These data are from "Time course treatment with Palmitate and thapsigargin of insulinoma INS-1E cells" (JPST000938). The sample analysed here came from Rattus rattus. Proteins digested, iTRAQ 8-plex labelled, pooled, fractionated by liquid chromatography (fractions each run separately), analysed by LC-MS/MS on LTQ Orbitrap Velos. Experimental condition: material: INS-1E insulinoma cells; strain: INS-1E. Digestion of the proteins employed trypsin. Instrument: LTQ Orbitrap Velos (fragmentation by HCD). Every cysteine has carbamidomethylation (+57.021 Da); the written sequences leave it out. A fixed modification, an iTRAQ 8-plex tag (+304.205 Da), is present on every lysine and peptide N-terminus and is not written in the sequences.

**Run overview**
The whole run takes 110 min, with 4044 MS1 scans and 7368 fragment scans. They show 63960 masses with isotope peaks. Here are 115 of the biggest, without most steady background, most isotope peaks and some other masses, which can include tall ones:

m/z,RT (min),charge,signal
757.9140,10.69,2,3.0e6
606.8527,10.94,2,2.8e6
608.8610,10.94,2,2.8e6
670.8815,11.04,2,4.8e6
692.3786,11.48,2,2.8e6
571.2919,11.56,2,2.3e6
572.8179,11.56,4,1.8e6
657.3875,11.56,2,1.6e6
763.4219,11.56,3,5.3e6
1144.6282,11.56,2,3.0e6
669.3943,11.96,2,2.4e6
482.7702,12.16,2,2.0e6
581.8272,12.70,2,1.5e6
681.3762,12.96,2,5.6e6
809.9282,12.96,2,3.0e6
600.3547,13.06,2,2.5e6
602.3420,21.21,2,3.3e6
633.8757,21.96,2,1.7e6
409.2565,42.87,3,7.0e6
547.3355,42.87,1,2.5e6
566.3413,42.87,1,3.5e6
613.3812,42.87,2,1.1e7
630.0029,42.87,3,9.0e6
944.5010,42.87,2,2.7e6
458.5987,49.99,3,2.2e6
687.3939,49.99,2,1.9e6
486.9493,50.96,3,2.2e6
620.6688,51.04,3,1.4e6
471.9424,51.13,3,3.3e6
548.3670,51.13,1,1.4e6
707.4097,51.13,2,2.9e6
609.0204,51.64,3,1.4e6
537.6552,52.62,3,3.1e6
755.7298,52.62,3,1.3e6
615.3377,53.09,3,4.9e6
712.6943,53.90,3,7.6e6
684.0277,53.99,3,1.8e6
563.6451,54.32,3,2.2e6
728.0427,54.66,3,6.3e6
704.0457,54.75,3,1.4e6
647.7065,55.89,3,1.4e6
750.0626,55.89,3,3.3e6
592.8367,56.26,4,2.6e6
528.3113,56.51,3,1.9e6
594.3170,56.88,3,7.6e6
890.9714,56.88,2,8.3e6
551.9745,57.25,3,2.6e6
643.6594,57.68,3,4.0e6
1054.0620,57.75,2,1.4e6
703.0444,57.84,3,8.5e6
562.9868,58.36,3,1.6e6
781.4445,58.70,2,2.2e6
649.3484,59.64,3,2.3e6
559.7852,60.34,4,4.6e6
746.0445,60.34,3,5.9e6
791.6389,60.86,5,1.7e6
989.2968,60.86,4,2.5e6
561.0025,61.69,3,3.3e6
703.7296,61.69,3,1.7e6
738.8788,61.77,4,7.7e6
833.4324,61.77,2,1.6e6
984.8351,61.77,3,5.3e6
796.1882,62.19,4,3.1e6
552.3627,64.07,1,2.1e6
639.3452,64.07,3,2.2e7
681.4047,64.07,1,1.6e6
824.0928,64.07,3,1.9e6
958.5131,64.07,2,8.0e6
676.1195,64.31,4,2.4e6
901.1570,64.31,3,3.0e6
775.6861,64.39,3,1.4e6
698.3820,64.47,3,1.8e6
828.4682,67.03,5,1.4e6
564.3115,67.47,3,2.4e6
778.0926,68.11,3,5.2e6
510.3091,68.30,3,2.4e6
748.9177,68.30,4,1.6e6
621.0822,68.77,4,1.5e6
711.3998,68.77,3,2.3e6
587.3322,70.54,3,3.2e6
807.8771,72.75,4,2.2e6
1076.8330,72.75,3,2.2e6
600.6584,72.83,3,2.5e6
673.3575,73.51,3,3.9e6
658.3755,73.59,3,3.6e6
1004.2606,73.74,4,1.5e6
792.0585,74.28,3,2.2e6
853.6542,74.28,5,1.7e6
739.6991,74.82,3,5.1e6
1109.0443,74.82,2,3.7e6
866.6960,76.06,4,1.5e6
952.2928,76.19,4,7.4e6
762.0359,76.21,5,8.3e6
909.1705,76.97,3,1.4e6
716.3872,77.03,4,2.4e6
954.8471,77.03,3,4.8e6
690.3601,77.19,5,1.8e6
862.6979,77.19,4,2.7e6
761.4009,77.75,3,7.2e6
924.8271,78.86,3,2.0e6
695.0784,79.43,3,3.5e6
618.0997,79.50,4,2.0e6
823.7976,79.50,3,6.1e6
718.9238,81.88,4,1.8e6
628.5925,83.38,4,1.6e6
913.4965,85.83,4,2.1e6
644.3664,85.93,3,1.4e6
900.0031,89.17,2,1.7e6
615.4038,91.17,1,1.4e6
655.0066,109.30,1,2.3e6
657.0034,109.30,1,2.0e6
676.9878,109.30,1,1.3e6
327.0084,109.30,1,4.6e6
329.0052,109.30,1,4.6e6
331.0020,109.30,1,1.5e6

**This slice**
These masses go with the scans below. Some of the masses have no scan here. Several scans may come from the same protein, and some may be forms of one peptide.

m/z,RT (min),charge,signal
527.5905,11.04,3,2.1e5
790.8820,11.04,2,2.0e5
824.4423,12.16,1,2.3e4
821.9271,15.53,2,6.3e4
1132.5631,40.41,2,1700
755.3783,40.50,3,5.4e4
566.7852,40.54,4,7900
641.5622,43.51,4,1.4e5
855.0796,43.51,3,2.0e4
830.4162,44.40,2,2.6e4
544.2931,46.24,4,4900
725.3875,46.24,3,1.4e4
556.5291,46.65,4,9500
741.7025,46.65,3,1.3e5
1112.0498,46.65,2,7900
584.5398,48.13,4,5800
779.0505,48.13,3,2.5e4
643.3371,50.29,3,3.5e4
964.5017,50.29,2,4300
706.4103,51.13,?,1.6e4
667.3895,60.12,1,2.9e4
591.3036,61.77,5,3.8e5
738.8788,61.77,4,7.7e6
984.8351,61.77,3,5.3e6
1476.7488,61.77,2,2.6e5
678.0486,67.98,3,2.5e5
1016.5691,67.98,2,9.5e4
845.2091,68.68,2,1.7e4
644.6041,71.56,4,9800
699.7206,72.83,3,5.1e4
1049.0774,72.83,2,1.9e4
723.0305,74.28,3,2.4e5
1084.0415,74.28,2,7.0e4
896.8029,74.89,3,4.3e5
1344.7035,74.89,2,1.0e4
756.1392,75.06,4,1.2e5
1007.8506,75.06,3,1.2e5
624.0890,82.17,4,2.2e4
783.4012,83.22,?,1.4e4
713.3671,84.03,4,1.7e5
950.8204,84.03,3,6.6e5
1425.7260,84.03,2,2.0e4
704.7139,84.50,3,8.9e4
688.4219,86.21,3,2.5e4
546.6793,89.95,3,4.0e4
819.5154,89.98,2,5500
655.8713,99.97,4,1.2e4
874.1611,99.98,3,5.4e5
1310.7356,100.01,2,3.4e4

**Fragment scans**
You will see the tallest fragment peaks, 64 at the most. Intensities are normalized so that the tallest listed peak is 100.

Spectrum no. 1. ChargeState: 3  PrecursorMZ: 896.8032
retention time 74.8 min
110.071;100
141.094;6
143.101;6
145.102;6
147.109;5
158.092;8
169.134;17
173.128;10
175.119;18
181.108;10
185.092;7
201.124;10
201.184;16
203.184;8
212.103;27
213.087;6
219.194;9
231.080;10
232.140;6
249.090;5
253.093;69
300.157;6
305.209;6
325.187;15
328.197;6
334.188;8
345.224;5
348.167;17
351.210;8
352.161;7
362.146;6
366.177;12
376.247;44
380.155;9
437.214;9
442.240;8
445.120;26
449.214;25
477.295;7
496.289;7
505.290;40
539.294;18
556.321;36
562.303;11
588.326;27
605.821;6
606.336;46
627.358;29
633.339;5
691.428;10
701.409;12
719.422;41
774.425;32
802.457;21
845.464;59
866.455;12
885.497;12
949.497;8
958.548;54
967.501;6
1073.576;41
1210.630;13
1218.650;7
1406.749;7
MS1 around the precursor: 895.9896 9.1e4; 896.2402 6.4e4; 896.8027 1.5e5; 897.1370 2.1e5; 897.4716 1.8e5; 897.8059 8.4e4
Call: AETLM[Oxidation]TVTDPVHDIAFAPNLGR
Confidence in the match: high
Runners-up: none close
Source protein: Nucleoporin SEH1 (rCG_46902, A6IXW2, Rattus norvegicus)
Marked peaks: 110.071 imm(H), 158.092 y1-NH3, 173.128 internal-TV-CO, 175.119 y1, 185.092 internal-DP-CO, 201.124 internal-TV, 212.103 internal-PN, 213.087 internal-DP, 231.080 internal-M[Oxidation]T-H2O, 232.140 y2, 249.090 internal-M[Oxidation]T, 253.093 internal-HD, 300.157 internal-DIA, 305.209 tag ion, 325.187 internal-PNL, 328.197 y3-NH3, 334.188 internal-PVH, 345.224 y3, 352.161 internal-VHD, 366.177 internal-HDI, 376.247 b1, 437.214 internal-HDIA, 442.240 y4-NH3, 449.214 internal-DPVH, 477.295 a2, 505.290 b2, 539.294 y5-NH3, 556.321 y5, 562.303 internal-PVHDI, 588.326 b3-H2O, 605.821 y11^2, 606.336 b3, 627.358 y6, 633.339 internal-PVHDIA, 691.428 a4, 701.409 b4-H2O, 719.422 b4, 774.425 y7, 802.457 b5-CH4SO, 845.464 y8, 866.455 b5, 949.497 b6-H2O, 958.548 y9, 967.501 b6, 1073.576 y10, 1210.630 y11, 1218.650 b9-CH4SO, 1406.749 y13

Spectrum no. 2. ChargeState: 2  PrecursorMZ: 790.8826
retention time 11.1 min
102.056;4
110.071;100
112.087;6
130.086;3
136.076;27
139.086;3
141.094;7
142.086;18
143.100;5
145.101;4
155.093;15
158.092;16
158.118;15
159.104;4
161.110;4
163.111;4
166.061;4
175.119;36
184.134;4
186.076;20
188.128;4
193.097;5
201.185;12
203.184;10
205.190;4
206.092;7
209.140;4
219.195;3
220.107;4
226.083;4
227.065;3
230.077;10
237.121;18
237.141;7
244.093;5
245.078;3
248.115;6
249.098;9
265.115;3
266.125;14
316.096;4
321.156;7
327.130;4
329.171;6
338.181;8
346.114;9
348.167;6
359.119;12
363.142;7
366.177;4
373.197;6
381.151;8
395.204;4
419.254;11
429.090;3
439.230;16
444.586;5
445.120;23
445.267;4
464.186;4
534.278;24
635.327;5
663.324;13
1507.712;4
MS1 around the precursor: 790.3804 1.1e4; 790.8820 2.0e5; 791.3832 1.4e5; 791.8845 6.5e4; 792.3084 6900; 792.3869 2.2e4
Call: NDEVHQDTYR
Confidence in the match: high
Runners-up: none close
Source protein: TBC1 domain family, member 22a (Tbc1d22a, A0A8I5ZPV1, Rattus norvegicus)
Marked peaks: 102.056 imm(E), 110.071 imm(H), 112.087 imm(R-NH3), 136.076 imm(Y), 158.092 y1-NH3, 175.119 y1, 227.065 internal-DE-H2O, 237.121 internal-TY-CO, 244.093 internal-QD, 245.078 internal-DE, 265.115 internal-TY, 266.125 internal-HQ, 321.156 y2-NH3, 338.181 y2, 348.167 internal-EVH-H2O, 366.177 internal-EVH, 381.151 internal-HQD, 419.254 b1, 439.230 y3, 534.278 b2, 635.327 a3, 663.324 b3

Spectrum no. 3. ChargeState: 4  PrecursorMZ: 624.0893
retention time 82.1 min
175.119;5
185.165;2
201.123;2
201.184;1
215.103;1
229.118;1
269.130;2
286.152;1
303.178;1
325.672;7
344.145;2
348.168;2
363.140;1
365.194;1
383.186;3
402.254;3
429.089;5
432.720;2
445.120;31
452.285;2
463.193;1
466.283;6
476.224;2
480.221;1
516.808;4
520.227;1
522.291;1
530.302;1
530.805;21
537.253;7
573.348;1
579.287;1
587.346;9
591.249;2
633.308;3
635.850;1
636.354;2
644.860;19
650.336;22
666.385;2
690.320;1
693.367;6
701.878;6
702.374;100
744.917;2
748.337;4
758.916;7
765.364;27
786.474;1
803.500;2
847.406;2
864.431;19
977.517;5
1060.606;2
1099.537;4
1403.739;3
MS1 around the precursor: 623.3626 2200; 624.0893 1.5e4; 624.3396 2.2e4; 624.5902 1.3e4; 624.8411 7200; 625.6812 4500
Call: TRLQQELDDLLVDLD[Dehydrated]HQR
Confidence in the match: fairly high
Runners-up: none close
Source protein: Myosin-9 (Myh9, Q62812, Rattus norvegicus)
Marked peaks: 175.119 y1, 201.123 internal-LD-CO, 215.103 internal-VD, 229.118 internal-LD, 269.130 y4^2, 286.152 y2-NH3, 303.178 y2, 325.672 y5^2, 344.145 internal-LDD, 348.168 internal-LD[Dehydrated]H, 363.140 internal-D[Dehydrated]HQ, 383.186 y6^2, 402.254 b4^2, 432.720 y7^2, 463.193 internal-DLD[Dehydrated]H, 466.283 b5^2, 476.224 internal-LD[Dehydrated]HQ, 520.227 y4-NH3, 522.291 b6-NH3^2, 530.805 b6^2, 537.253 y4, 587.346 b7^2, 633.308 y5-NH3, 635.850 b8-H2O^2, 636.354 b8-NH3^2, 644.860 b8^2, 650.336 y5, 693.367 b9-H2O^2, 702.374 b9^2, 748.337 y6-NH3, 758.916 b10^2, 765.364 y6, 786.474 b4-NH3, 803.500 b4, 847.406 y7-NH3, 864.431 y7, 977.517 y8, 1060.606 b6, 1403.739 b9

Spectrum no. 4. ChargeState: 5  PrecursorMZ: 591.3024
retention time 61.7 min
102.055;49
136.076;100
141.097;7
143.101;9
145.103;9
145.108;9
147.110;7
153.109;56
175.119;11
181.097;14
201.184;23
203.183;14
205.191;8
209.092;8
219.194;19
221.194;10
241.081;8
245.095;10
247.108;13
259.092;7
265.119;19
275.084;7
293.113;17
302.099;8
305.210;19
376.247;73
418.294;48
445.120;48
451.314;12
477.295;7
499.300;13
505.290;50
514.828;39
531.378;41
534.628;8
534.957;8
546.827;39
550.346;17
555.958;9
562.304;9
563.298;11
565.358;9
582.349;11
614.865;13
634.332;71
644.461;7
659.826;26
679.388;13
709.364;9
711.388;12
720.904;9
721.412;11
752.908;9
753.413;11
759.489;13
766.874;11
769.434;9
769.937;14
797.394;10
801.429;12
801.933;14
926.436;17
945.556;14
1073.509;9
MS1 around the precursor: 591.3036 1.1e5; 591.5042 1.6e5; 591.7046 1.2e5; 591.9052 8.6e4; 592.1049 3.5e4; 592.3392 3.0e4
Call: AEEYEFLTPM[Oxidation]EEAPKGM[Oxidation]LAR
Confidence in the match: high
Runners-up: none close
Source protein: Rho GDP-dissociation inhibitor 1 (Arhgdia, Q5XI73, Rattus norvegicus)
Marked peaks: 102.055 imm(E), 136.076 imm(Y), 175.119 y1, 305.210 tag ion, 376.247 b1, 477.295 a2, 499.300 y5-CH4SO, 505.290 b2, 514.828 y7-CH4SO^2, 546.827 y7^2, 550.346 y8-CH4SO^2, 555.958 y12^3, 563.298 y5, 582.349 y8^2, 634.332 b3, 679.388 y10-CH4SO^2, 711.388 y10^2, 797.394 b4, 926.436 b5, 1073.509 b6

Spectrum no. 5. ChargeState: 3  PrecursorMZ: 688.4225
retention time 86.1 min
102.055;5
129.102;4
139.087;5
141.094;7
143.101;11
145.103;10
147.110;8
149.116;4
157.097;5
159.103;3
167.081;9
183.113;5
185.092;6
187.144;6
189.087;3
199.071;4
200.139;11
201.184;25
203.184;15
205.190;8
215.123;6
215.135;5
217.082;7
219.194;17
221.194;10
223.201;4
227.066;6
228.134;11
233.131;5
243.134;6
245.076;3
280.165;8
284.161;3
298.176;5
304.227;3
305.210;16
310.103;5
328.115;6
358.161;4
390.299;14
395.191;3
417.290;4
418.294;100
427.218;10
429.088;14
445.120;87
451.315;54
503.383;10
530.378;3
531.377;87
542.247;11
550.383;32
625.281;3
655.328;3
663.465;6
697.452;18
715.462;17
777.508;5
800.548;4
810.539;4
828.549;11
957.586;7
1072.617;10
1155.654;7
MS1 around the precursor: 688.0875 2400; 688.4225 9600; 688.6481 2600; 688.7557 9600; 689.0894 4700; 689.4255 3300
Call: ILPSLEDTLNLVK
Confidence in the match: high
Runners-up: none close
Source protein: tRNA-dihydrouridine(20) synthase [NAD(P)+]-like (Dus2, A6IYV4, Rattus norvegicus)
Marked peaks: 102.055 imm(E), 157.097 internal-PS-CO, 167.081 internal-PS-H2O, 185.092 internal-PS, 187.144 internal-TL-CO, 189.087 internal-DT-CO, 199.071 internal-DT-H2O, 200.139 internal-LN-CO, 215.135 internal-TL, 217.082 internal-DT, 227.066 internal-ED-H2O, 228.134 internal-LN, 243.134 internal-LE, 245.076 internal-ED, 280.165 internal-LPS-H2O, 298.176 internal-LPS, 305.210 tag ion, 358.161 internal-LED, 390.299 a1, 418.294 b1, 427.218 internal-PSLE, 451.315 y1, 503.383 a2, 531.377 b2, 542.247 internal-PSLED, 550.383 y2, 663.465 y3, 697.452 b4-H2O, 715.462 b4, 777.508 y4, 800.548 a5, 810.539 b5-H2O, 828.549 b5, 957.586 b6, 1072.617 b7, 1155.654 b8-H2O

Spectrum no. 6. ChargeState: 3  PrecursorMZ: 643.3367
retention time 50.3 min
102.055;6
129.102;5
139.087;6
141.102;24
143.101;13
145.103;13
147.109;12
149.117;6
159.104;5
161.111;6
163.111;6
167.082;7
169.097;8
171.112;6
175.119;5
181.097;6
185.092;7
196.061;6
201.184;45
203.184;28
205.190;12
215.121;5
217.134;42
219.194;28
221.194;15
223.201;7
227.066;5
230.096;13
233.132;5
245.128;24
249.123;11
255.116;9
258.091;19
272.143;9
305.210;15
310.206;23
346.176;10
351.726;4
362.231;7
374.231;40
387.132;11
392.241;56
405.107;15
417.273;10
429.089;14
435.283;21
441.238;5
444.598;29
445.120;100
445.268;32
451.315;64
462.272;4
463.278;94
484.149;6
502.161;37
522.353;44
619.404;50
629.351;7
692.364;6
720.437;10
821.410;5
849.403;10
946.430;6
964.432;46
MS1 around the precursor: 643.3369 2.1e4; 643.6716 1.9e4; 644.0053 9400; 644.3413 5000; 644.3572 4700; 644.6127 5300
Call: SAPCEDPFTPAK
Confidence in the match: high
Runners-up: none close
Source protein: Nuclear pore complex protein Nup153 (Nup153, P49791, Rattus norvegicus)
Marked peaks: 102.055 imm(E), 305.210 tag ion, 310.206 y3^2, 346.176 internal-PFT, 351.726 y4-H2O^2, 387.132 internal-PCE, 392.241 b1, 405.107 internal-CED, 435.283 a2, 445.268 b2-H2O, 451.315 y1, 463.278 b2, 502.161 internal-PCED, 522.353 y2, 619.404 y3, 821.410 a5, 849.403 b5, 964.432 b6

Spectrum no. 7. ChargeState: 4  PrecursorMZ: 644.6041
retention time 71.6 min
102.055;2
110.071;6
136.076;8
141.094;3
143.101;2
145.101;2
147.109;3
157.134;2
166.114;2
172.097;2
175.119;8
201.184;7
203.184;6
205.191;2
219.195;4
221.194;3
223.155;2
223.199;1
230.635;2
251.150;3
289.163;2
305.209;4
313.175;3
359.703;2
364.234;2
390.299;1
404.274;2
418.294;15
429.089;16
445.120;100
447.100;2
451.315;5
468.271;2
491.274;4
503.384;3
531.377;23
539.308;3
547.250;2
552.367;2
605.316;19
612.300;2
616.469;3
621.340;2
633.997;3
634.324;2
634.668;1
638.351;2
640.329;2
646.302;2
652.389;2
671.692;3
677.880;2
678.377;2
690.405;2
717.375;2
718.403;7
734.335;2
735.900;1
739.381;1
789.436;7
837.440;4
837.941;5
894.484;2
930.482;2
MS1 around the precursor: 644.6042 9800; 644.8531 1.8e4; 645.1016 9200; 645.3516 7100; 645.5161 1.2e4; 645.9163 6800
Call: GENLAIGFDIYKVEENR
Confidence in the match: high
Runners-up: none close
Source protein: Calpain-5 (Capn5, Q8R4C0, Rattus norvegicus)
Marked peaks: 102.055 imm(E), 136.076 imm(Y), 175.119 y1, 289.163 y2, 305.209 tag ion, 491.274 b2, 547.250 y4, 605.316 b3, 621.340 y7^2, 646.302 y5, 677.880 y8^2, 678.377 y8^2+i, 690.405 a4, 718.403 b4, 789.436 b5, 837.440 y11^2, 837.941 y11^2+i

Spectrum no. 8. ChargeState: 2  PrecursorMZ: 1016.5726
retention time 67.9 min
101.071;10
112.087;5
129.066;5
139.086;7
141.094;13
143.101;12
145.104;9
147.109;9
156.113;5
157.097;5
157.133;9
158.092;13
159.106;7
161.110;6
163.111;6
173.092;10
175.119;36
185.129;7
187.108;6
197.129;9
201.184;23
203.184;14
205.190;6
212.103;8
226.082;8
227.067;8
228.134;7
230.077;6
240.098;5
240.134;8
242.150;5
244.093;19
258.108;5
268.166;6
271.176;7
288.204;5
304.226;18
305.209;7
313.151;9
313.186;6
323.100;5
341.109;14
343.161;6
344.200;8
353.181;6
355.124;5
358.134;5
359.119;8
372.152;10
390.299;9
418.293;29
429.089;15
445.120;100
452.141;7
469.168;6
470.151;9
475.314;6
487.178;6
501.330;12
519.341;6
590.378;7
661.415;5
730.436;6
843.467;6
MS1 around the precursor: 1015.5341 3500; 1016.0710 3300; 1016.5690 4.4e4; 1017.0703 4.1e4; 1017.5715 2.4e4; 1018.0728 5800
Call: LTAASVVQDNEQLALR
Confidence in the match: fairly high
Runners-up: none close
Source protein: von Willebrand factor A domain containing 5B2 (Vwa5b2, D4A7U5, Rattus norvegicus)
Marked peaks: 101.071 imm(Q), 112.087 imm(R-NH3), 158.092 y1-NH3, 175.119 y1, 271.176 y2-NH3, 288.204 y2, 305.209 tag ion, 313.186 internal-QLA, 341.109 internal-DNE-H2O, 343.161 internal-VQD, 358.134 internal-QDN, 359.119 internal-DNE, 372.152 internal-NEQ, 390.299 a1, 418.293 b1, 487.178 internal-QDNE, 501.330 b2-H2O, 519.341 b2, 590.378 b3, 661.415 b4, 730.436 b5-H2O, 843.467 y7

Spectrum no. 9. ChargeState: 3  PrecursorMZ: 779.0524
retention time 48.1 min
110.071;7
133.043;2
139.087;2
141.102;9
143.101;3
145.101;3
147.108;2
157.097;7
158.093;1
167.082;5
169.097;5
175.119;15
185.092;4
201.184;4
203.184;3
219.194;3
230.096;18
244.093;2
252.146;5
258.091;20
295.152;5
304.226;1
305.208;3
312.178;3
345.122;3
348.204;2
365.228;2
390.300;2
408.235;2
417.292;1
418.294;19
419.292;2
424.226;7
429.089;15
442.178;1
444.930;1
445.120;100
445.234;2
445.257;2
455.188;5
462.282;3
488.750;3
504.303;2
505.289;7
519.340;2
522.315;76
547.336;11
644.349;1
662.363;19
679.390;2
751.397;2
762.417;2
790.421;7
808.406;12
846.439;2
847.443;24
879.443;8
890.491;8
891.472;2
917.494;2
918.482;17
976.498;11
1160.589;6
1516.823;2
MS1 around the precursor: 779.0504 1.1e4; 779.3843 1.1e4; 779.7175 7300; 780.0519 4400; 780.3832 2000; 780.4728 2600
Call: LEDQGAPCPSPAGGGDPLHR
Confidence in the match: high
Runners-up: none close
Source protein: Polycystin-2 (Pkd2, A6K5R6, Rattus norvegicus)
Marked peaks: 110.071 imm(H), 133.043 imm(C(cam)), 141.102 internal-AP-CO, 157.097 internal-PS-CO, 158.093 y1-NH3, 167.082 internal-PS-H2O, 169.097 internal-AP, 175.119 y1, 185.092 internal-PS, 230.096 internal-PC-CO, 244.093 internal-DQ, 258.091 internal-PC, 295.152 y2-NH3, 305.208 tag ion, 312.178 y2, 345.122 internal-CPS, 348.204 internal-PLH, 390.300 a1, 408.235 y3-NH3, 418.294 b1, 419.292 b1+i, 442.178 internal-PCPS, 455.188 internal-PAGGGD, 488.750 y10^2, 504.303 y4-H2O, 505.289 y4-NH3, 519.340 a2, 522.315 y4, 547.336 b2, 644.349 b3-H2O, 662.363 b3, 751.397 y7, 790.421 b4, 808.406 y8, 847.443 b5, 879.443 y9, 890.491 a6, 918.482 b6, 976.498 y10, 1160.589 y12

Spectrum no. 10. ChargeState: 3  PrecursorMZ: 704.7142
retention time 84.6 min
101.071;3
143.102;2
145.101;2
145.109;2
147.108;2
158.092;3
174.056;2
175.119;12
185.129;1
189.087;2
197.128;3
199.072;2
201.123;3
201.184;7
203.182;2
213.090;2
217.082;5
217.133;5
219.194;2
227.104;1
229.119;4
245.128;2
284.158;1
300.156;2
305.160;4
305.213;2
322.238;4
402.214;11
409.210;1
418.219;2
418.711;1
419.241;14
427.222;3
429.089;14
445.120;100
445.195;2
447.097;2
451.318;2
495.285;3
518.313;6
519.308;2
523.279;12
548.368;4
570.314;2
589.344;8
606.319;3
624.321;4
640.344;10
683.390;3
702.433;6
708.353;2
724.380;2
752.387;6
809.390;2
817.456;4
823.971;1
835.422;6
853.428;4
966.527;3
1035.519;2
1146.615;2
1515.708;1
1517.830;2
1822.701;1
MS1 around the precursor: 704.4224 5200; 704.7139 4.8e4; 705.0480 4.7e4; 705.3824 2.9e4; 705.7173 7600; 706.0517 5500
Call: W[Dioxidation]TQTLSELDLAVPFR
Confidence in the match: fairly high
Runners-up: none close
Source protein: Nuclear migration protein nudC (Nudc, Q63525, Rattus norvegicus)
Marked peaks: 101.071 imm(Q), 158.092 y1-NH3, 175.119 y1, 300.156 internal-DLA, 305.160 y2-NH3, 305.213 tag ion, 402.214 y3-NH3, 419.241 y3, 445.195 internal-SELD, 495.285 a1, 518.313 y4, 519.308 y4+i, 523.279 b1, 589.344 y5, 606.319 b2-H2O, 624.321 b2, 702.433 y6, 724.380 a3, 752.387 b3, 817.456 y7, 835.422 b4-H2O, 853.428 b4, 966.527 b5, 1035.519 b6-H2O, 1146.615 y10

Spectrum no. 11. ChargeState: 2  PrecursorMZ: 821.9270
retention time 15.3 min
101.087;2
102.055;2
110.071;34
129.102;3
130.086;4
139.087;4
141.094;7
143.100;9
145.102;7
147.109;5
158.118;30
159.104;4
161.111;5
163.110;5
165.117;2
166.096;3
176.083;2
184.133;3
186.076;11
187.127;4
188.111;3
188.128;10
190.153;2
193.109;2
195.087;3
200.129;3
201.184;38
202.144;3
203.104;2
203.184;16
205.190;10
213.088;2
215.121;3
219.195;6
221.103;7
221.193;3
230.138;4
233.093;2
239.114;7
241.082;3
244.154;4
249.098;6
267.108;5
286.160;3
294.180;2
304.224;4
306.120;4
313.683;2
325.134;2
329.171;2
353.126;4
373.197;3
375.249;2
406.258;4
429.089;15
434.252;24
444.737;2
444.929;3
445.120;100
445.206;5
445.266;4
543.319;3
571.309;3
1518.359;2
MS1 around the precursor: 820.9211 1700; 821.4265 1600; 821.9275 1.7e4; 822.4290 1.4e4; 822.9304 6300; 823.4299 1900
Call: none found

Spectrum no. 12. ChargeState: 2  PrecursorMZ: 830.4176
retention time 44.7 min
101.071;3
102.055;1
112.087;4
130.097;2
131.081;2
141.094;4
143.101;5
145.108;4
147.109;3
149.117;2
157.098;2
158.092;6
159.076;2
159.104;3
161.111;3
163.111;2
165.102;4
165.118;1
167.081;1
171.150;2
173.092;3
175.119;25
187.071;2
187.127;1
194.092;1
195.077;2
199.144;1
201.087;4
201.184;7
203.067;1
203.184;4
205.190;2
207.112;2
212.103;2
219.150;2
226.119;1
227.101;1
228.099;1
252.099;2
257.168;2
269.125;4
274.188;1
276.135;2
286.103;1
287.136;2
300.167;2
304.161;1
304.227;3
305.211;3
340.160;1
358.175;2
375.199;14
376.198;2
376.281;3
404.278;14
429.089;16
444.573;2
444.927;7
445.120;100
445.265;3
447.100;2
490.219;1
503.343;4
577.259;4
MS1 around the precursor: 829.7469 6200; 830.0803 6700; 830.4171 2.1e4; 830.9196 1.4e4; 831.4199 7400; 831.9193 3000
Call: VVFQM[Oxidation]GTSDAER
Confidence in the match: high
Runners-up: none close
Source protein: tRNA-dihydrouridine(20) synthase [NAD(P)+]-like (Dus2, A6IYV4, Rattus norvegicus)
Marked peaks: 101.071 imm(Q), 102.055 imm(E), 112.087 imm(R-NH3), 158.092 y1-NH3, 175.119 y1, 287.136 y2-NH3, 304.161 y2, 305.211 tag ion, 358.175 y3-NH3, 375.199 y3, 376.198 y3+i, 376.281 a1, 404.278 b1, 490.219 y4, 503.343 b2, 577.259 y5

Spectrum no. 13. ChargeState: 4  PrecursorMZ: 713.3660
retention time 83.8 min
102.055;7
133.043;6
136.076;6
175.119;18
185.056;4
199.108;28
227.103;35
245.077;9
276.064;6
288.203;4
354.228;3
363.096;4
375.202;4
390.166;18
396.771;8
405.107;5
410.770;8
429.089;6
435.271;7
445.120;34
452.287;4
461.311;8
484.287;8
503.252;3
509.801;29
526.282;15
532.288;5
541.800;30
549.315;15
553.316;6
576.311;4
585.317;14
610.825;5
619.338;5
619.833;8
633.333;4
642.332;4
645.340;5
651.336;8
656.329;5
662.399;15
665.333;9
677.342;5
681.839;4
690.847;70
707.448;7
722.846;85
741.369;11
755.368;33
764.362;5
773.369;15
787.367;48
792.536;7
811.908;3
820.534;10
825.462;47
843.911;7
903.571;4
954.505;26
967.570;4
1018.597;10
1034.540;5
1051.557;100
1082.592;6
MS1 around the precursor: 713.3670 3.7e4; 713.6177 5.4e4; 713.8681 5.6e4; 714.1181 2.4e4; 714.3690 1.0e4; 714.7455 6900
Call: RVFIM[Oxidation]DSCDELIPEYLNFIR
Confidence in the match: high
Runners-up: none close
Source protein: Heat shock protein HSP 90-beta (Hsp90ab1, P34058, Rattus norvegicus)
Marked peaks: 102.055 imm(E), 133.043 imm(C(cam)), 136.076 imm(Y), 175.119 y1, 199.108 internal-PE-CO, 227.103 internal-PE, 245.077 internal-DE, 276.064 internal-CD, 288.203 y2, 354.228 b3^2, 363.096 internal-DSC, 375.202 internal-LNF, 390.166 internal-PEY, 405.107 internal-CDE, 410.770 b4^2, 435.271 y3, 461.311 b1, 484.287 b5^2, 503.252 internal-IPEY, 526.282 y8^2, 532.288 y4-NH3, 541.800 b6^2, 549.315 y4, 576.311 b7-H2O^2, 585.317 b7^2, 656.329 b8-H2O^2, 662.399 y5, 665.333 b8^2, 707.448 b3, 722.846 b9^2, 764.362 internal-PEYLNF, 787.367 b10^2, 792.536 a4, 820.534 b4, 825.462 y6, 843.911 b11^2, 903.571 b5-CH4SO, 954.505 y7, 967.570 b5, 1018.597 b6-CH4SO, 1051.557 y8, 1082.592 b6

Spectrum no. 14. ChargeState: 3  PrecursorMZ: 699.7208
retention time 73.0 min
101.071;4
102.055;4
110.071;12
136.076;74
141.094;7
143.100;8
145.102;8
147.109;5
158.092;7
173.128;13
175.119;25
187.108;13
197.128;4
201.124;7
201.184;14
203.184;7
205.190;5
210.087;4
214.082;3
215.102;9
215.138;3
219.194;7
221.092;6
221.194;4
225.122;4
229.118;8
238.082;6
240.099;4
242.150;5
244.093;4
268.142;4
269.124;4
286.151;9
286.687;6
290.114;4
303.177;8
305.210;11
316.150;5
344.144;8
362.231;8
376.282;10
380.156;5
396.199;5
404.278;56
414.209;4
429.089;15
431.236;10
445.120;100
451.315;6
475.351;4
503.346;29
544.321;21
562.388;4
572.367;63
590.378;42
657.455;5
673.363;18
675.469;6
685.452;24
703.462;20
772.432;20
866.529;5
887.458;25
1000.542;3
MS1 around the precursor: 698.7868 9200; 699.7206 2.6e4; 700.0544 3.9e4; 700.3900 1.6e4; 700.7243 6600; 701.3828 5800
Call: VVSIYGSSIDVELQQR
Confidence in the match: high
Runners-up: none close
Source protein: AP-1 complex subunit gamma (Ap1g1, A0A8I5Y697, Rattus norvegicus)
Marked peaks: 101.071 imm(Q), 102.055 imm(E), 136.076 imm(Y), 158.092 y1-NH3, 173.128 internal-SI-CO, 175.119 y1, 187.108 internal-VS, 201.124 internal-SI, 215.102 internal-DV, 221.092 internal-YG, 229.118 internal-ID, 242.150 internal-LQ, 286.151 y2-NH3, 303.177 y2, 305.210 tag ion, 316.150 internal-SID, 344.144 internal-DVE, 376.282 a1, 404.278 b1, 414.209 y3-NH3, 431.236 y3, 475.351 a2, 503.346 b2, 544.321 y4, 562.388 a3, 572.367 b3-H2O, 590.378 b3, 673.363 y5, 675.469 a4, 685.452 b4-H2O, 703.462 b4, 772.432 y6, 866.529 b5, 887.458 y7, 1000.542 y8

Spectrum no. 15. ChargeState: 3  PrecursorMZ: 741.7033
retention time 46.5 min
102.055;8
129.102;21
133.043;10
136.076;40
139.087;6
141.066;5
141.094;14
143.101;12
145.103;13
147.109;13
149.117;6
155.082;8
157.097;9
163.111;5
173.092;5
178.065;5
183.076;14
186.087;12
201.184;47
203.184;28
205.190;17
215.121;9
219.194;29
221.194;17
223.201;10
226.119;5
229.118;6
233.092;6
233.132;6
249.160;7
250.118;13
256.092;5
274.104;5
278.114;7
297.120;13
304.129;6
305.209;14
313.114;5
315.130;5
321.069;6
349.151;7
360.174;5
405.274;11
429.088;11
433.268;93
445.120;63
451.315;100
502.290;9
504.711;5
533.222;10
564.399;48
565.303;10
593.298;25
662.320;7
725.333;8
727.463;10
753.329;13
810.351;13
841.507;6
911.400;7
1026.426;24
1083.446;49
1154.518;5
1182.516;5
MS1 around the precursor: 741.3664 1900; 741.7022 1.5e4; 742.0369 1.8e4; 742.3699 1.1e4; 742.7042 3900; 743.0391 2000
Call: QCCGTDGVEANYIK
Confidence in the match: high
Runners-up: none close
Source protein: Splicing factor 3B subunit 1 (Sf3b1, G3V7T6, Rattus norvegicus)
Marked peaks: 102.055 imm(E), 129.102 internal-GV-CO, 133.043 imm(C(cam)), 136.076 imm(Y), 157.097 internal-GV, 186.087 internal-AN, 229.118 internal-VE, 250.118 internal-NY-CO, 256.092 internal-GTD-H2O, 274.104 internal-GTD, 278.114 internal-NY, 297.120 internal-EAN-H2O, 305.209 tag ion, 315.130 internal-EAN, 321.069 internal-CC, 349.151 internal-ANY, 405.274 a1, 433.268 b1, 451.315 y1, 564.399 y2, 565.303 a2, 593.298 b2, 725.333 a3, 727.463 y3, 753.329 b3, 810.351 b4, 841.507 y4, 911.400 b5, 1026.426 b6, 1083.446 b7, 1154.518 a8, 1182.516 b8

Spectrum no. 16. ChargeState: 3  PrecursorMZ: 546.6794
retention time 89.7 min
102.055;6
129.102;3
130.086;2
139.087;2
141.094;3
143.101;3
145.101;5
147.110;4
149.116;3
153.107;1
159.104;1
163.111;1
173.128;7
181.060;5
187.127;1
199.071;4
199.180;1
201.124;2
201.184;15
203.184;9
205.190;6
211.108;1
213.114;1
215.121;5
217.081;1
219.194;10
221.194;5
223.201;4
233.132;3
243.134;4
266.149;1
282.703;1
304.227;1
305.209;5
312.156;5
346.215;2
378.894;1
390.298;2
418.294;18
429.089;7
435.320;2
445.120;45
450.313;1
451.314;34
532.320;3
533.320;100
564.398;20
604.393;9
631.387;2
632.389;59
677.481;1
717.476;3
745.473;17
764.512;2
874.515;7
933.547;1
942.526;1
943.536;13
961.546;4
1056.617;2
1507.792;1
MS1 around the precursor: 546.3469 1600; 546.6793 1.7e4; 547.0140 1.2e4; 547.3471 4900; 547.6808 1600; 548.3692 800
Call: LDVLESLLK
Confidence in the match: high
Runners-up: none close
Source protein: Dystonin (Dst, A0A8I5ZQD4, Rattus norvegicus)
Marked peaks: 102.055 imm(E), 173.128 internal-SL-CO, 199.071 internal-ES-H2O, 201.124 internal-SL, 217.081 internal-ES, 243.134 internal-LE, 282.703 y2^2, 305.209 tag ion, 390.298 a1, 418.294 b1, 451.314 y1, 533.320 b2, 564.398 y2, 604.393 a3, 632.389 b3, 677.481 y3, 717.476 a4, 745.473 b4, 764.512 y4, 874.515 b5, 933.547 a6, 943.536 b6-H2O, 961.546 b6, 1056.617 b7-H2O

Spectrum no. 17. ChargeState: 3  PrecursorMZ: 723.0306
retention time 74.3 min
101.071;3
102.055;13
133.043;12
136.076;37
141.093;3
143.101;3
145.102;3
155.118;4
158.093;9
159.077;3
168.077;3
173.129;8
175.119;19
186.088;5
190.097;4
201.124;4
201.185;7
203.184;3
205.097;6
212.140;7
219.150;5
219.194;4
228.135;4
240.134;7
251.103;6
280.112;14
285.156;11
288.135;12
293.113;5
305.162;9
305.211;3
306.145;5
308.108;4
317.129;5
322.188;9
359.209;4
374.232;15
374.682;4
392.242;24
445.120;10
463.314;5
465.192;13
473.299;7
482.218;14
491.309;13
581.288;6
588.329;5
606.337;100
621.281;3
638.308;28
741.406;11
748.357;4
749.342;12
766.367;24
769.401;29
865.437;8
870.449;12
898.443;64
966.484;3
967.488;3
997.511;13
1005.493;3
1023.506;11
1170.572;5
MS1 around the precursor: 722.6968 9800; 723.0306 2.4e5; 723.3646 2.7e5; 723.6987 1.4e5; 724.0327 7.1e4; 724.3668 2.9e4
Call: SVDYEVFGTVQGVCFR
Confidence in the match: high
Runners-up: none close
Source protein: Acylphosphatase-2 (Acyp2, P35745, Rattus norvegicus)
Marked peaks: 101.071 imm(Q), 102.055 imm(E), 133.043 imm(C(cam)), 136.076 imm(Y), 158.093 y1-NH3, 159.077 internal-GT, 173.129 internal-TV-CO, 175.119 y1, 186.088 internal-QG, 201.124 internal-TV, 205.097 internal-FG, 228.135 internal-VQ, 280.112 internal-CF-CO, 285.156 internal-VQG, 288.135 internal-FGT-H2O, 293.113 internal-YE, 305.162 y2-NH3, 305.211 tag ion, 306.145 internal-FGT, 308.108 internal-CF, 317.129 internal-GVC, 322.188 y2, 392.242 b1, 463.314 a2, 465.192 y3-NH3, 473.299 b2-H2O, 482.218 y3, 491.309 b2, 581.288 y4, 588.329 b3-H2O, 606.337 b3, 621.281 y5-NH3, 638.308 y5, 741.406 a4, 749.342 y6-NH3, 766.367 y6, 769.401 b4, 865.437 y7, 870.449 a5, 898.443 b5, 966.484 y8, 967.488 y8+i, 997.511 b6, 1005.493 y9-H2O, 1023.506 y9, 1170.572 y10

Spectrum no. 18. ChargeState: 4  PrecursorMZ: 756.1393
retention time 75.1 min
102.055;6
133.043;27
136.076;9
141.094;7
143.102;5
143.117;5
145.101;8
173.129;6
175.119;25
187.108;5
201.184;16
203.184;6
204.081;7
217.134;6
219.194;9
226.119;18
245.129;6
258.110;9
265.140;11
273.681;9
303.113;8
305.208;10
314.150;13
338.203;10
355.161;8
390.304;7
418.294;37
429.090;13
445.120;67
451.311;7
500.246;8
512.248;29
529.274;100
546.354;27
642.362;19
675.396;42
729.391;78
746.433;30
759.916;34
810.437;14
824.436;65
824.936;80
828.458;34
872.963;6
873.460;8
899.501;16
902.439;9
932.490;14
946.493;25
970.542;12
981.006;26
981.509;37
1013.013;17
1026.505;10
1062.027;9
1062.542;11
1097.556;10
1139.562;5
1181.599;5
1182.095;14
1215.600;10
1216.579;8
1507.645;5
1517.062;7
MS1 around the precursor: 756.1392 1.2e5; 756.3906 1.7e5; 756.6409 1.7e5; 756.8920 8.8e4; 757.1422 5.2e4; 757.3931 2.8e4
Call: LQEAPGSFRLDEPFCAAVSIPQER
Confidence in the match: high
Runners-up: none close
Source protein: von Willebrand factor A domain containing 5B2 (Vwa5b2, D4A7U5, Rattus norvegicus)
Marked peaks: 102.055 imm(E), 133.043 imm(C(cam)), 175.119 y1, 187.108 internal-VS, 217.134 internal-PF-CO, 226.119 internal-PQ, 245.129 internal-PF, 258.110 internal-QE, 265.140 y4^2, 303.113 internal-CAA, 305.208 tag ion, 355.161 internal-PQE, 390.304 a1, 418.294 b1, 512.248 y4-NH3, 529.274 y4, 546.354 b2, 642.362 y5, 675.396 b3, 729.391 y6, 746.433 b4, 759.916 b11^2, 810.437 y7-H2O, 824.436 b12^2, 824.936 b12^2+i, 828.458 y7, 872.963 b13^2, 873.460 b13^2+i, 899.501 y8, 946.493 b14^2, 970.542 y9, 1026.505 b15^2, 1062.027 b16^2, 1062.542 b16^2+i, 1097.556 b17^2, 1181.599 b19-H2O^2, 1182.095 b19-NH3^2

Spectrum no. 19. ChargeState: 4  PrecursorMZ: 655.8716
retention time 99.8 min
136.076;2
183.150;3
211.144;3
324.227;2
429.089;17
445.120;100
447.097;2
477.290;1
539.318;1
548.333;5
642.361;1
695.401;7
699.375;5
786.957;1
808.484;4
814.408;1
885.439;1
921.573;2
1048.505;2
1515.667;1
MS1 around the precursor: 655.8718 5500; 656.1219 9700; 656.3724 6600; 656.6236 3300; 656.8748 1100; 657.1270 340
Call: TAAFLLPILSQIYADGPGEALR
Confidence in the match: fairly high
Runners-up: none close
Source protein: RNA helicase (Ddx3x, D4ADE8, Rattus norvegicus)
Marked peaks: 136.076 imm(Y), 477.290 b2, 548.333 b3, 642.361 y6, 695.401 b4, 699.375 y7, 808.484 b5, 814.408 y8, 885.439 y9, 921.573 b6, 1048.505 y10

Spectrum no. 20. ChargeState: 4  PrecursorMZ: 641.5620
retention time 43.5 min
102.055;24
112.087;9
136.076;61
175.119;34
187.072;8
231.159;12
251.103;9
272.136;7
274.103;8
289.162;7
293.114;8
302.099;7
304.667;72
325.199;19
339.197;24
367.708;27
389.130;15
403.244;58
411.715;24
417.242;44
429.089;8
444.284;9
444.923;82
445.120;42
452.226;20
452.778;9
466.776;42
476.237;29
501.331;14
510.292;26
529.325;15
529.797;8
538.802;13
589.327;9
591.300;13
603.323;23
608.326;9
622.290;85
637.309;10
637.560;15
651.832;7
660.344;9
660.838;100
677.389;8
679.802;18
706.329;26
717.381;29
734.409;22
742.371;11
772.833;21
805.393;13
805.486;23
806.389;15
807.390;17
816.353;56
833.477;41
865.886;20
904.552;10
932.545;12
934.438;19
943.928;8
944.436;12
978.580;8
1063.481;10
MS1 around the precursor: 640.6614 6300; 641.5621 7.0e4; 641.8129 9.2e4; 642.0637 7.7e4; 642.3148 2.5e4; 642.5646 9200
Call: RSEGVVSGEDYEEVDRYNR
Confidence in the match: high
Runners-up: none close
Source protein: RING-type E3 ubiquitin transferase (Zfp598, D3ZR64, Rattus norvegicus)
Marked peaks: 102.055 imm(E), 112.087 imm(R-NH3), 136.076 imm(Y), 175.119 y1, 187.072 internal-EG, 231.159 b1^2, 272.136 y2-NH3, 274.103 internal-SEG, 289.162 y2, 293.114 internal-YE, 302.099 internal-GED, 304.667 y4^2, 339.197 b3^2, 367.708 b4^2, 389.130 internal-SGED, 411.715 y6^2, 417.242 b5^2, 452.226 y3, 466.776 b6^2, 476.237 y7^2, 510.292 b7^2, 529.797 b8-H2O^2, 538.802 b8^2, 591.300 y4-NH3, 603.323 b9^2, 608.326 y4, 622.290 y9^2, 637.309 p-NH3^4, 637.560 p-NH3^4+i, 651.832 b10-H2O^2, 660.838 b10^2, 677.389 b3, 679.802 y10^2, 706.329 y5-NH3, 717.381 b4-NH3, 734.409 b4, 742.371 b11^2, 772.833 y12^2, 805.393 y6-NH3, 805.486 a5, 816.353 y13^2, 833.477 b5, 865.886 y14^2, 904.552 a6, 932.545 b6, 934.438 y7-NH3, 943.928 y16^2, 944.436 y16^2+i, 1063.481 y8-NH3

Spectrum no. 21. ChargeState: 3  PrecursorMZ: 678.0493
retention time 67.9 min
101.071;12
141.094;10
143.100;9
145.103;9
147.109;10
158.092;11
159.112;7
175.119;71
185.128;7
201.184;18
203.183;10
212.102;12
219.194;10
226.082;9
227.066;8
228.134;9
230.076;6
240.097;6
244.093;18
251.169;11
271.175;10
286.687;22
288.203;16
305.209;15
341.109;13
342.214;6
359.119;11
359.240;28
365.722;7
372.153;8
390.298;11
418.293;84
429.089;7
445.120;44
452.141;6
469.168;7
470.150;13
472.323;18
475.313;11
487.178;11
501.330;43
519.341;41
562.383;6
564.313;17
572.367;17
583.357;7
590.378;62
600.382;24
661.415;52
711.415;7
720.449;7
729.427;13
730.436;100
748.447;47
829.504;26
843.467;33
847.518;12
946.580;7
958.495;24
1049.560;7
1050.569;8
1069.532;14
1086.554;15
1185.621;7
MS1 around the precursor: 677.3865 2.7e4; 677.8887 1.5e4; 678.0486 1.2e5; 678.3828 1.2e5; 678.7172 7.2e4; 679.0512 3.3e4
Same neutral mass as scan 8, in a different charge state and at about the same time. Recurring here: scan 8's b1, b2, b3, b4, y1, y2 and y7.
Call: LTAASVVQDNEQLALR
Confidence in the match: high
Runners-up: none close
Source protein: von Willebrand factor A domain containing 5B2 (Vwa5b2, D4A7U5, Rattus norvegicus)
Marked peaks: 101.071 imm(Q), 158.092 y1-NH3, 175.119 y1, 185.128 internal-LA, 228.134 internal-VQ, 230.076 internal-DN, 244.093 internal-QD, 271.175 y2-NH3, 288.203 y2, 305.209 tag ion, 341.109 internal-DNE-H2O, 342.214 y3-NH3, 359.119 internal-DNE, 359.240 y3, 372.153 internal-NEQ, 390.298 a1, 418.293 b1, 472.323 y4, 487.178 internal-QDNE, 501.330 b2-H2O, 519.341 b2, 562.383 a3, 572.367 b3-H2O, 583.357 y5-NH3, 590.378 b3, 600.382 y5, 661.415 b4, 711.415 y6-H2O, 720.449 a5, 729.427 y6, 730.436 b5-H2O, 748.447 b5, 829.504 b6-H2O, 843.467 y7, 847.518 b6, 946.580 b7, 958.495 y8, 1069.532 y9-NH3, 1086.554 y9, 1185.621 y10

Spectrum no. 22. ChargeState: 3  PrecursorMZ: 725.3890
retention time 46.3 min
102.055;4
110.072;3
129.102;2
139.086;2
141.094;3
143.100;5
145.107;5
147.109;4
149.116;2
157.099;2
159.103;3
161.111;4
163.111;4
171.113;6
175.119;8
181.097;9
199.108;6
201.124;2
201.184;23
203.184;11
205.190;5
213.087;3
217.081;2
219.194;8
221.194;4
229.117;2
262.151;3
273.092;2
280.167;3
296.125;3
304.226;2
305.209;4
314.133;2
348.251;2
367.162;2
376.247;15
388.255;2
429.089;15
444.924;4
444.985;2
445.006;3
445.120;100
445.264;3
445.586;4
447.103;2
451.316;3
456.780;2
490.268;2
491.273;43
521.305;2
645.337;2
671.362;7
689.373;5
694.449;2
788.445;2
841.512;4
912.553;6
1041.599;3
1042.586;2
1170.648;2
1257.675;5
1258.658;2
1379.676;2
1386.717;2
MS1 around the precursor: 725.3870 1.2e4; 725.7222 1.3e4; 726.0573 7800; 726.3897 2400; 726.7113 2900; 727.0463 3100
Call: ADPTVESEEAFKSR
Confidence in the match: high
Runners-up: none close
Source protein: Mortality factor 4-like protein 2 (Morf4l2, Q6QI89, Rattus norvegicus)
Marked peaks: 102.055 imm(E), 175.119 y1, 262.151 y2, 296.125 internal-DPT-H2O, 305.209 tag ion, 314.133 internal-DPT, 348.251 a1, 376.247 b1, 456.780 y5^2, 491.273 b2, 521.305 y6^2, 671.362 b4-H2O, 689.373 b4, 694.449 y3, 788.445 b5, 841.512 y4, 912.553 y5, 1041.599 y6, 1042.586 y6+i, 1170.648 y7, 1257.675 y8, 1258.658 y8+i, 1386.717 y9

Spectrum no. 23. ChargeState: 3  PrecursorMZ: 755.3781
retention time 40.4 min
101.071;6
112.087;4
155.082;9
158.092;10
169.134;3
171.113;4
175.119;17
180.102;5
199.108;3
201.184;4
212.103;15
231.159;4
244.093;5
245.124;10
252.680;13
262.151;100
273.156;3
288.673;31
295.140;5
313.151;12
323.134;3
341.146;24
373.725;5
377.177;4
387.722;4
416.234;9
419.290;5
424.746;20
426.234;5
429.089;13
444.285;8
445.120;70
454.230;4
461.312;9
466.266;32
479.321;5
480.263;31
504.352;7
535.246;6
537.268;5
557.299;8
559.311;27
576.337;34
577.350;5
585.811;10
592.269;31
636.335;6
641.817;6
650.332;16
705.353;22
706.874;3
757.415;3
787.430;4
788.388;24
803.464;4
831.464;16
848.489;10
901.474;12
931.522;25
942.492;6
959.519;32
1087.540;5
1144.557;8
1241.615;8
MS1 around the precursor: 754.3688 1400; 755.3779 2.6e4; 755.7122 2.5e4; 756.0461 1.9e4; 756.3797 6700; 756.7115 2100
Call: RDPTGQPGGELM[Oxidation]LGGTDSR
Confidence in the match: high
Runners-up: none close
Source protein: Cathepsin D (Ctsd, P24268, Rattus norvegicus)
Marked peaks: 101.071 imm(Q), 112.087 imm(R-NH3), 155.082 internal-PG, 158.092 y1-NH3, 171.113 internal-LG, 175.119 y1, 199.108 internal-PT, 212.103 internal-PGG, 231.159 b1^2, 244.093 internal-GGE, 245.124 y2-NH3, 262.151 y2, 288.673 b2^2, 341.146 internal-PGGE, 377.177 y3, 387.722 b4^2, 416.234 b5^2, 454.230 internal-PGGEL, 461.312 b1, 480.263 b6^2, 535.246 y5, 557.299 b8^2, 559.311 b2-NH3, 576.337 b2, 577.350 b2+i, 585.811 b9^2, 592.269 y6, 641.817 b10-NH3^2, 650.332 b10^2, 705.353 y7, 706.874 b11^2, 757.415 b4-NH3, 788.388 y8-CH4SO, 803.464 a5, 831.464 b5, 901.474 y9-CH4SO, 931.522 a6, 942.492 b6-NH3, 959.519 b6, 1087.540 y11-CH4SO, 1144.557 y12-CH4SO, 1241.615 y13-CH4SO

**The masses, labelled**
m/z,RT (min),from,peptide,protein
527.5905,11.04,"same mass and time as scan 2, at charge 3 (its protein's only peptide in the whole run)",NDEVHQDTYR,Tbc1d22a (rests on one peptide)
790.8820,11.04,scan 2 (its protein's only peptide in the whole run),NDEVHQDTYR,Tbc1d22a (rests on one peptide)
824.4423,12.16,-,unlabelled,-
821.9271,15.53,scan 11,unlabelled,-
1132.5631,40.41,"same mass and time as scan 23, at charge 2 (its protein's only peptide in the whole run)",RDPTGQPGGELM[Oxidation]LGGTDSR,Ctsd (rests on one peptide)
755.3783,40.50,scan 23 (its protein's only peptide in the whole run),RDPTGQPGGELM[Oxidation]LGGTDSR,Ctsd (rests on one peptide)
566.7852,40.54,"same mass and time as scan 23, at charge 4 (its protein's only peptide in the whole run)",RDPTGQPGGELM[Oxidation]LGGTDSR,Ctsd (rests on one peptide)
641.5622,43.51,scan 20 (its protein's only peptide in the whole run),RSEGVVSGEDYEEVDRYNR,Zfp598 (rests on one peptide)
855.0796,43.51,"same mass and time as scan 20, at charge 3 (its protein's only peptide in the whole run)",RSEGVVSGEDYEEVDRYNR,Zfp598 (rests on one peptide)
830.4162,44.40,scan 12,VVFQM[Oxidation]GTSDAER,Dus2
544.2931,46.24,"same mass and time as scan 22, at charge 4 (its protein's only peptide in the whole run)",ADPTVESEEAFKSR,Morf4l2 (rests on one peptide)
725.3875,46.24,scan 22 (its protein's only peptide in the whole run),ADPTVESEEAFKSR,Morf4l2 (rests on one peptide)
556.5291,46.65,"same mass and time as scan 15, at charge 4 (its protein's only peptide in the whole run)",QCCGTDGVEANYIK,Sf3b1 (rests on one peptide)
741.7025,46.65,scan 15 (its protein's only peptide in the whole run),QCCGTDGVEANYIK,Sf3b1 (rests on one peptide)
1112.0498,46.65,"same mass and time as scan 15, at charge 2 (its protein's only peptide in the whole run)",QCCGTDGVEANYIK,Sf3b1 (rests on one peptide)
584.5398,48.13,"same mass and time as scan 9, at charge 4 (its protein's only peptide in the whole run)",LEDQGAPCPSPAGGGDPLHR,Pkd2 (rests on one peptide)
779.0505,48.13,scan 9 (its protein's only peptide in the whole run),LEDQGAPCPSPAGGGDPLHR,Pkd2 (rests on one peptide)
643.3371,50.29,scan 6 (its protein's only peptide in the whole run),SAPCEDPFTPAK,Nup153 (rests on one peptide)
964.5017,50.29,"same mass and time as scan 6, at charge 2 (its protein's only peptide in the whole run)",SAPCEDPFTPAK,Nup153 (rests on one peptide)
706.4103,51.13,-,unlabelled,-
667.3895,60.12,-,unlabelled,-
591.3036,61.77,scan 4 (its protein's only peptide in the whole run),AEEYEFLTPM[Oxidation]EEAPKGM[Oxidation]LAR,Arhgdia (rests on one peptide)
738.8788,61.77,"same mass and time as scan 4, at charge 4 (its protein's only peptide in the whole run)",AEEYEFLTPM[Oxidation]EEAPKGM[Oxidation]LAR,Arhgdia (rests on one peptide)
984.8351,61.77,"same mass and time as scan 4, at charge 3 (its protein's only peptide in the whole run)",AEEYEFLTPM[Oxidation]EEAPKGM[Oxidation]LAR,Arhgdia (rests on one peptide)
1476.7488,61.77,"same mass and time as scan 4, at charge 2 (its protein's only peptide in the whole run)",AEEYEFLTPM[Oxidation]EEAPKGM[Oxidation]LAR,Arhgdia (rests on one peptide)
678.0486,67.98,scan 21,LTAASVVQDNEQLALR,Vwa5b2
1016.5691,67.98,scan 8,LTAASVVQDNEQLALR,Vwa5b2
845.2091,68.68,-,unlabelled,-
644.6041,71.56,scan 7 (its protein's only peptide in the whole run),GENLAIGFDIYKVEENR,Capn5 (rests on one peptide)
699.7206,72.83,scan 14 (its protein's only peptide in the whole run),VVSIYGSSIDVELQQR,Ap1g1 (rests on one peptide)
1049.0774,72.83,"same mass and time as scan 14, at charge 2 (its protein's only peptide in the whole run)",VVSIYGSSIDVELQQR,Ap1g1 (rests on one peptide)
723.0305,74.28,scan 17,SVDYEVFGTVQGVCFR,Acyp2
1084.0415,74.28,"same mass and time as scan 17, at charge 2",SVDYEVFGTVQGVCFR,Acyp2
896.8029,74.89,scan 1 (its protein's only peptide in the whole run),AETLM[Oxidation]TVTDPVHDIAFAPNLGR,Nucleoporin SEH1 (A6IXW2) (rests on one peptide)
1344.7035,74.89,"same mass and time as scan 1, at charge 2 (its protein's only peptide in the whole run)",AETLM[Oxidation]TVTDPVHDIAFAPNLGR,Nucleoporin SEH1 (A6IXW2) (rests on one peptide)
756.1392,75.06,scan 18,LQEAPGSFRLDEPFCAAVSIPQER,Vwa5b2
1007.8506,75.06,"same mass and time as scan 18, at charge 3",LQEAPGSFRLDEPFCAAVSIPQER,Vwa5b2
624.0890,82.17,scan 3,TRLQQELDDLLVDLD[Dehydrated]HQR,Myh9
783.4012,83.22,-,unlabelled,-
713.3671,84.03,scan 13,RVFIM[Oxidation]DSCDELIPEYLNFIR,Hsp90ab1
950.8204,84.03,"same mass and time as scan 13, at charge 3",RVFIM[Oxidation]DSCDELIPEYLNFIR,Hsp90ab1
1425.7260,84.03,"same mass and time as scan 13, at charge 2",RVFIM[Oxidation]DSCDELIPEYLNFIR,Hsp90ab1
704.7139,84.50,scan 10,W[Dioxidation]TQTLSELDLAVPFR,Nudc
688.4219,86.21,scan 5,ILPSLEDTLNLVK,Dus2
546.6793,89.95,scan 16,LDVLESLLK,Dst
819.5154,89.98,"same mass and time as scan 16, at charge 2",LDVLESLLK,Dst
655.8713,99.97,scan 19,TAAFLLPILSQIYADGPGEALR,Ddx3x
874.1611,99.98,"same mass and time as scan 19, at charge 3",TAAFLLPILSQIYADGPGEALR,Ddx3x
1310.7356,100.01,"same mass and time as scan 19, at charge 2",TAAFLLPILSQIYADGPGEALR,Ddx3x

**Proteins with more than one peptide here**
- Scans 5 and 12: 2 peptides of tRNA-dihydrouridine(20) synthase [NAD(P)+]-like (Dus2, A6IYV4, Rattus norvegicus). These scans cover residues 84-95 and 158-170 of its 493 residues.
- Scans 8, 18 and 21: 2 peptides of von Willebrand factor A domain containing 5B2 (Vwa5b2, D4A7U5, Rattus norvegicus). These scans cover residues 892-907 and 1069-1092 of its 1248 residues.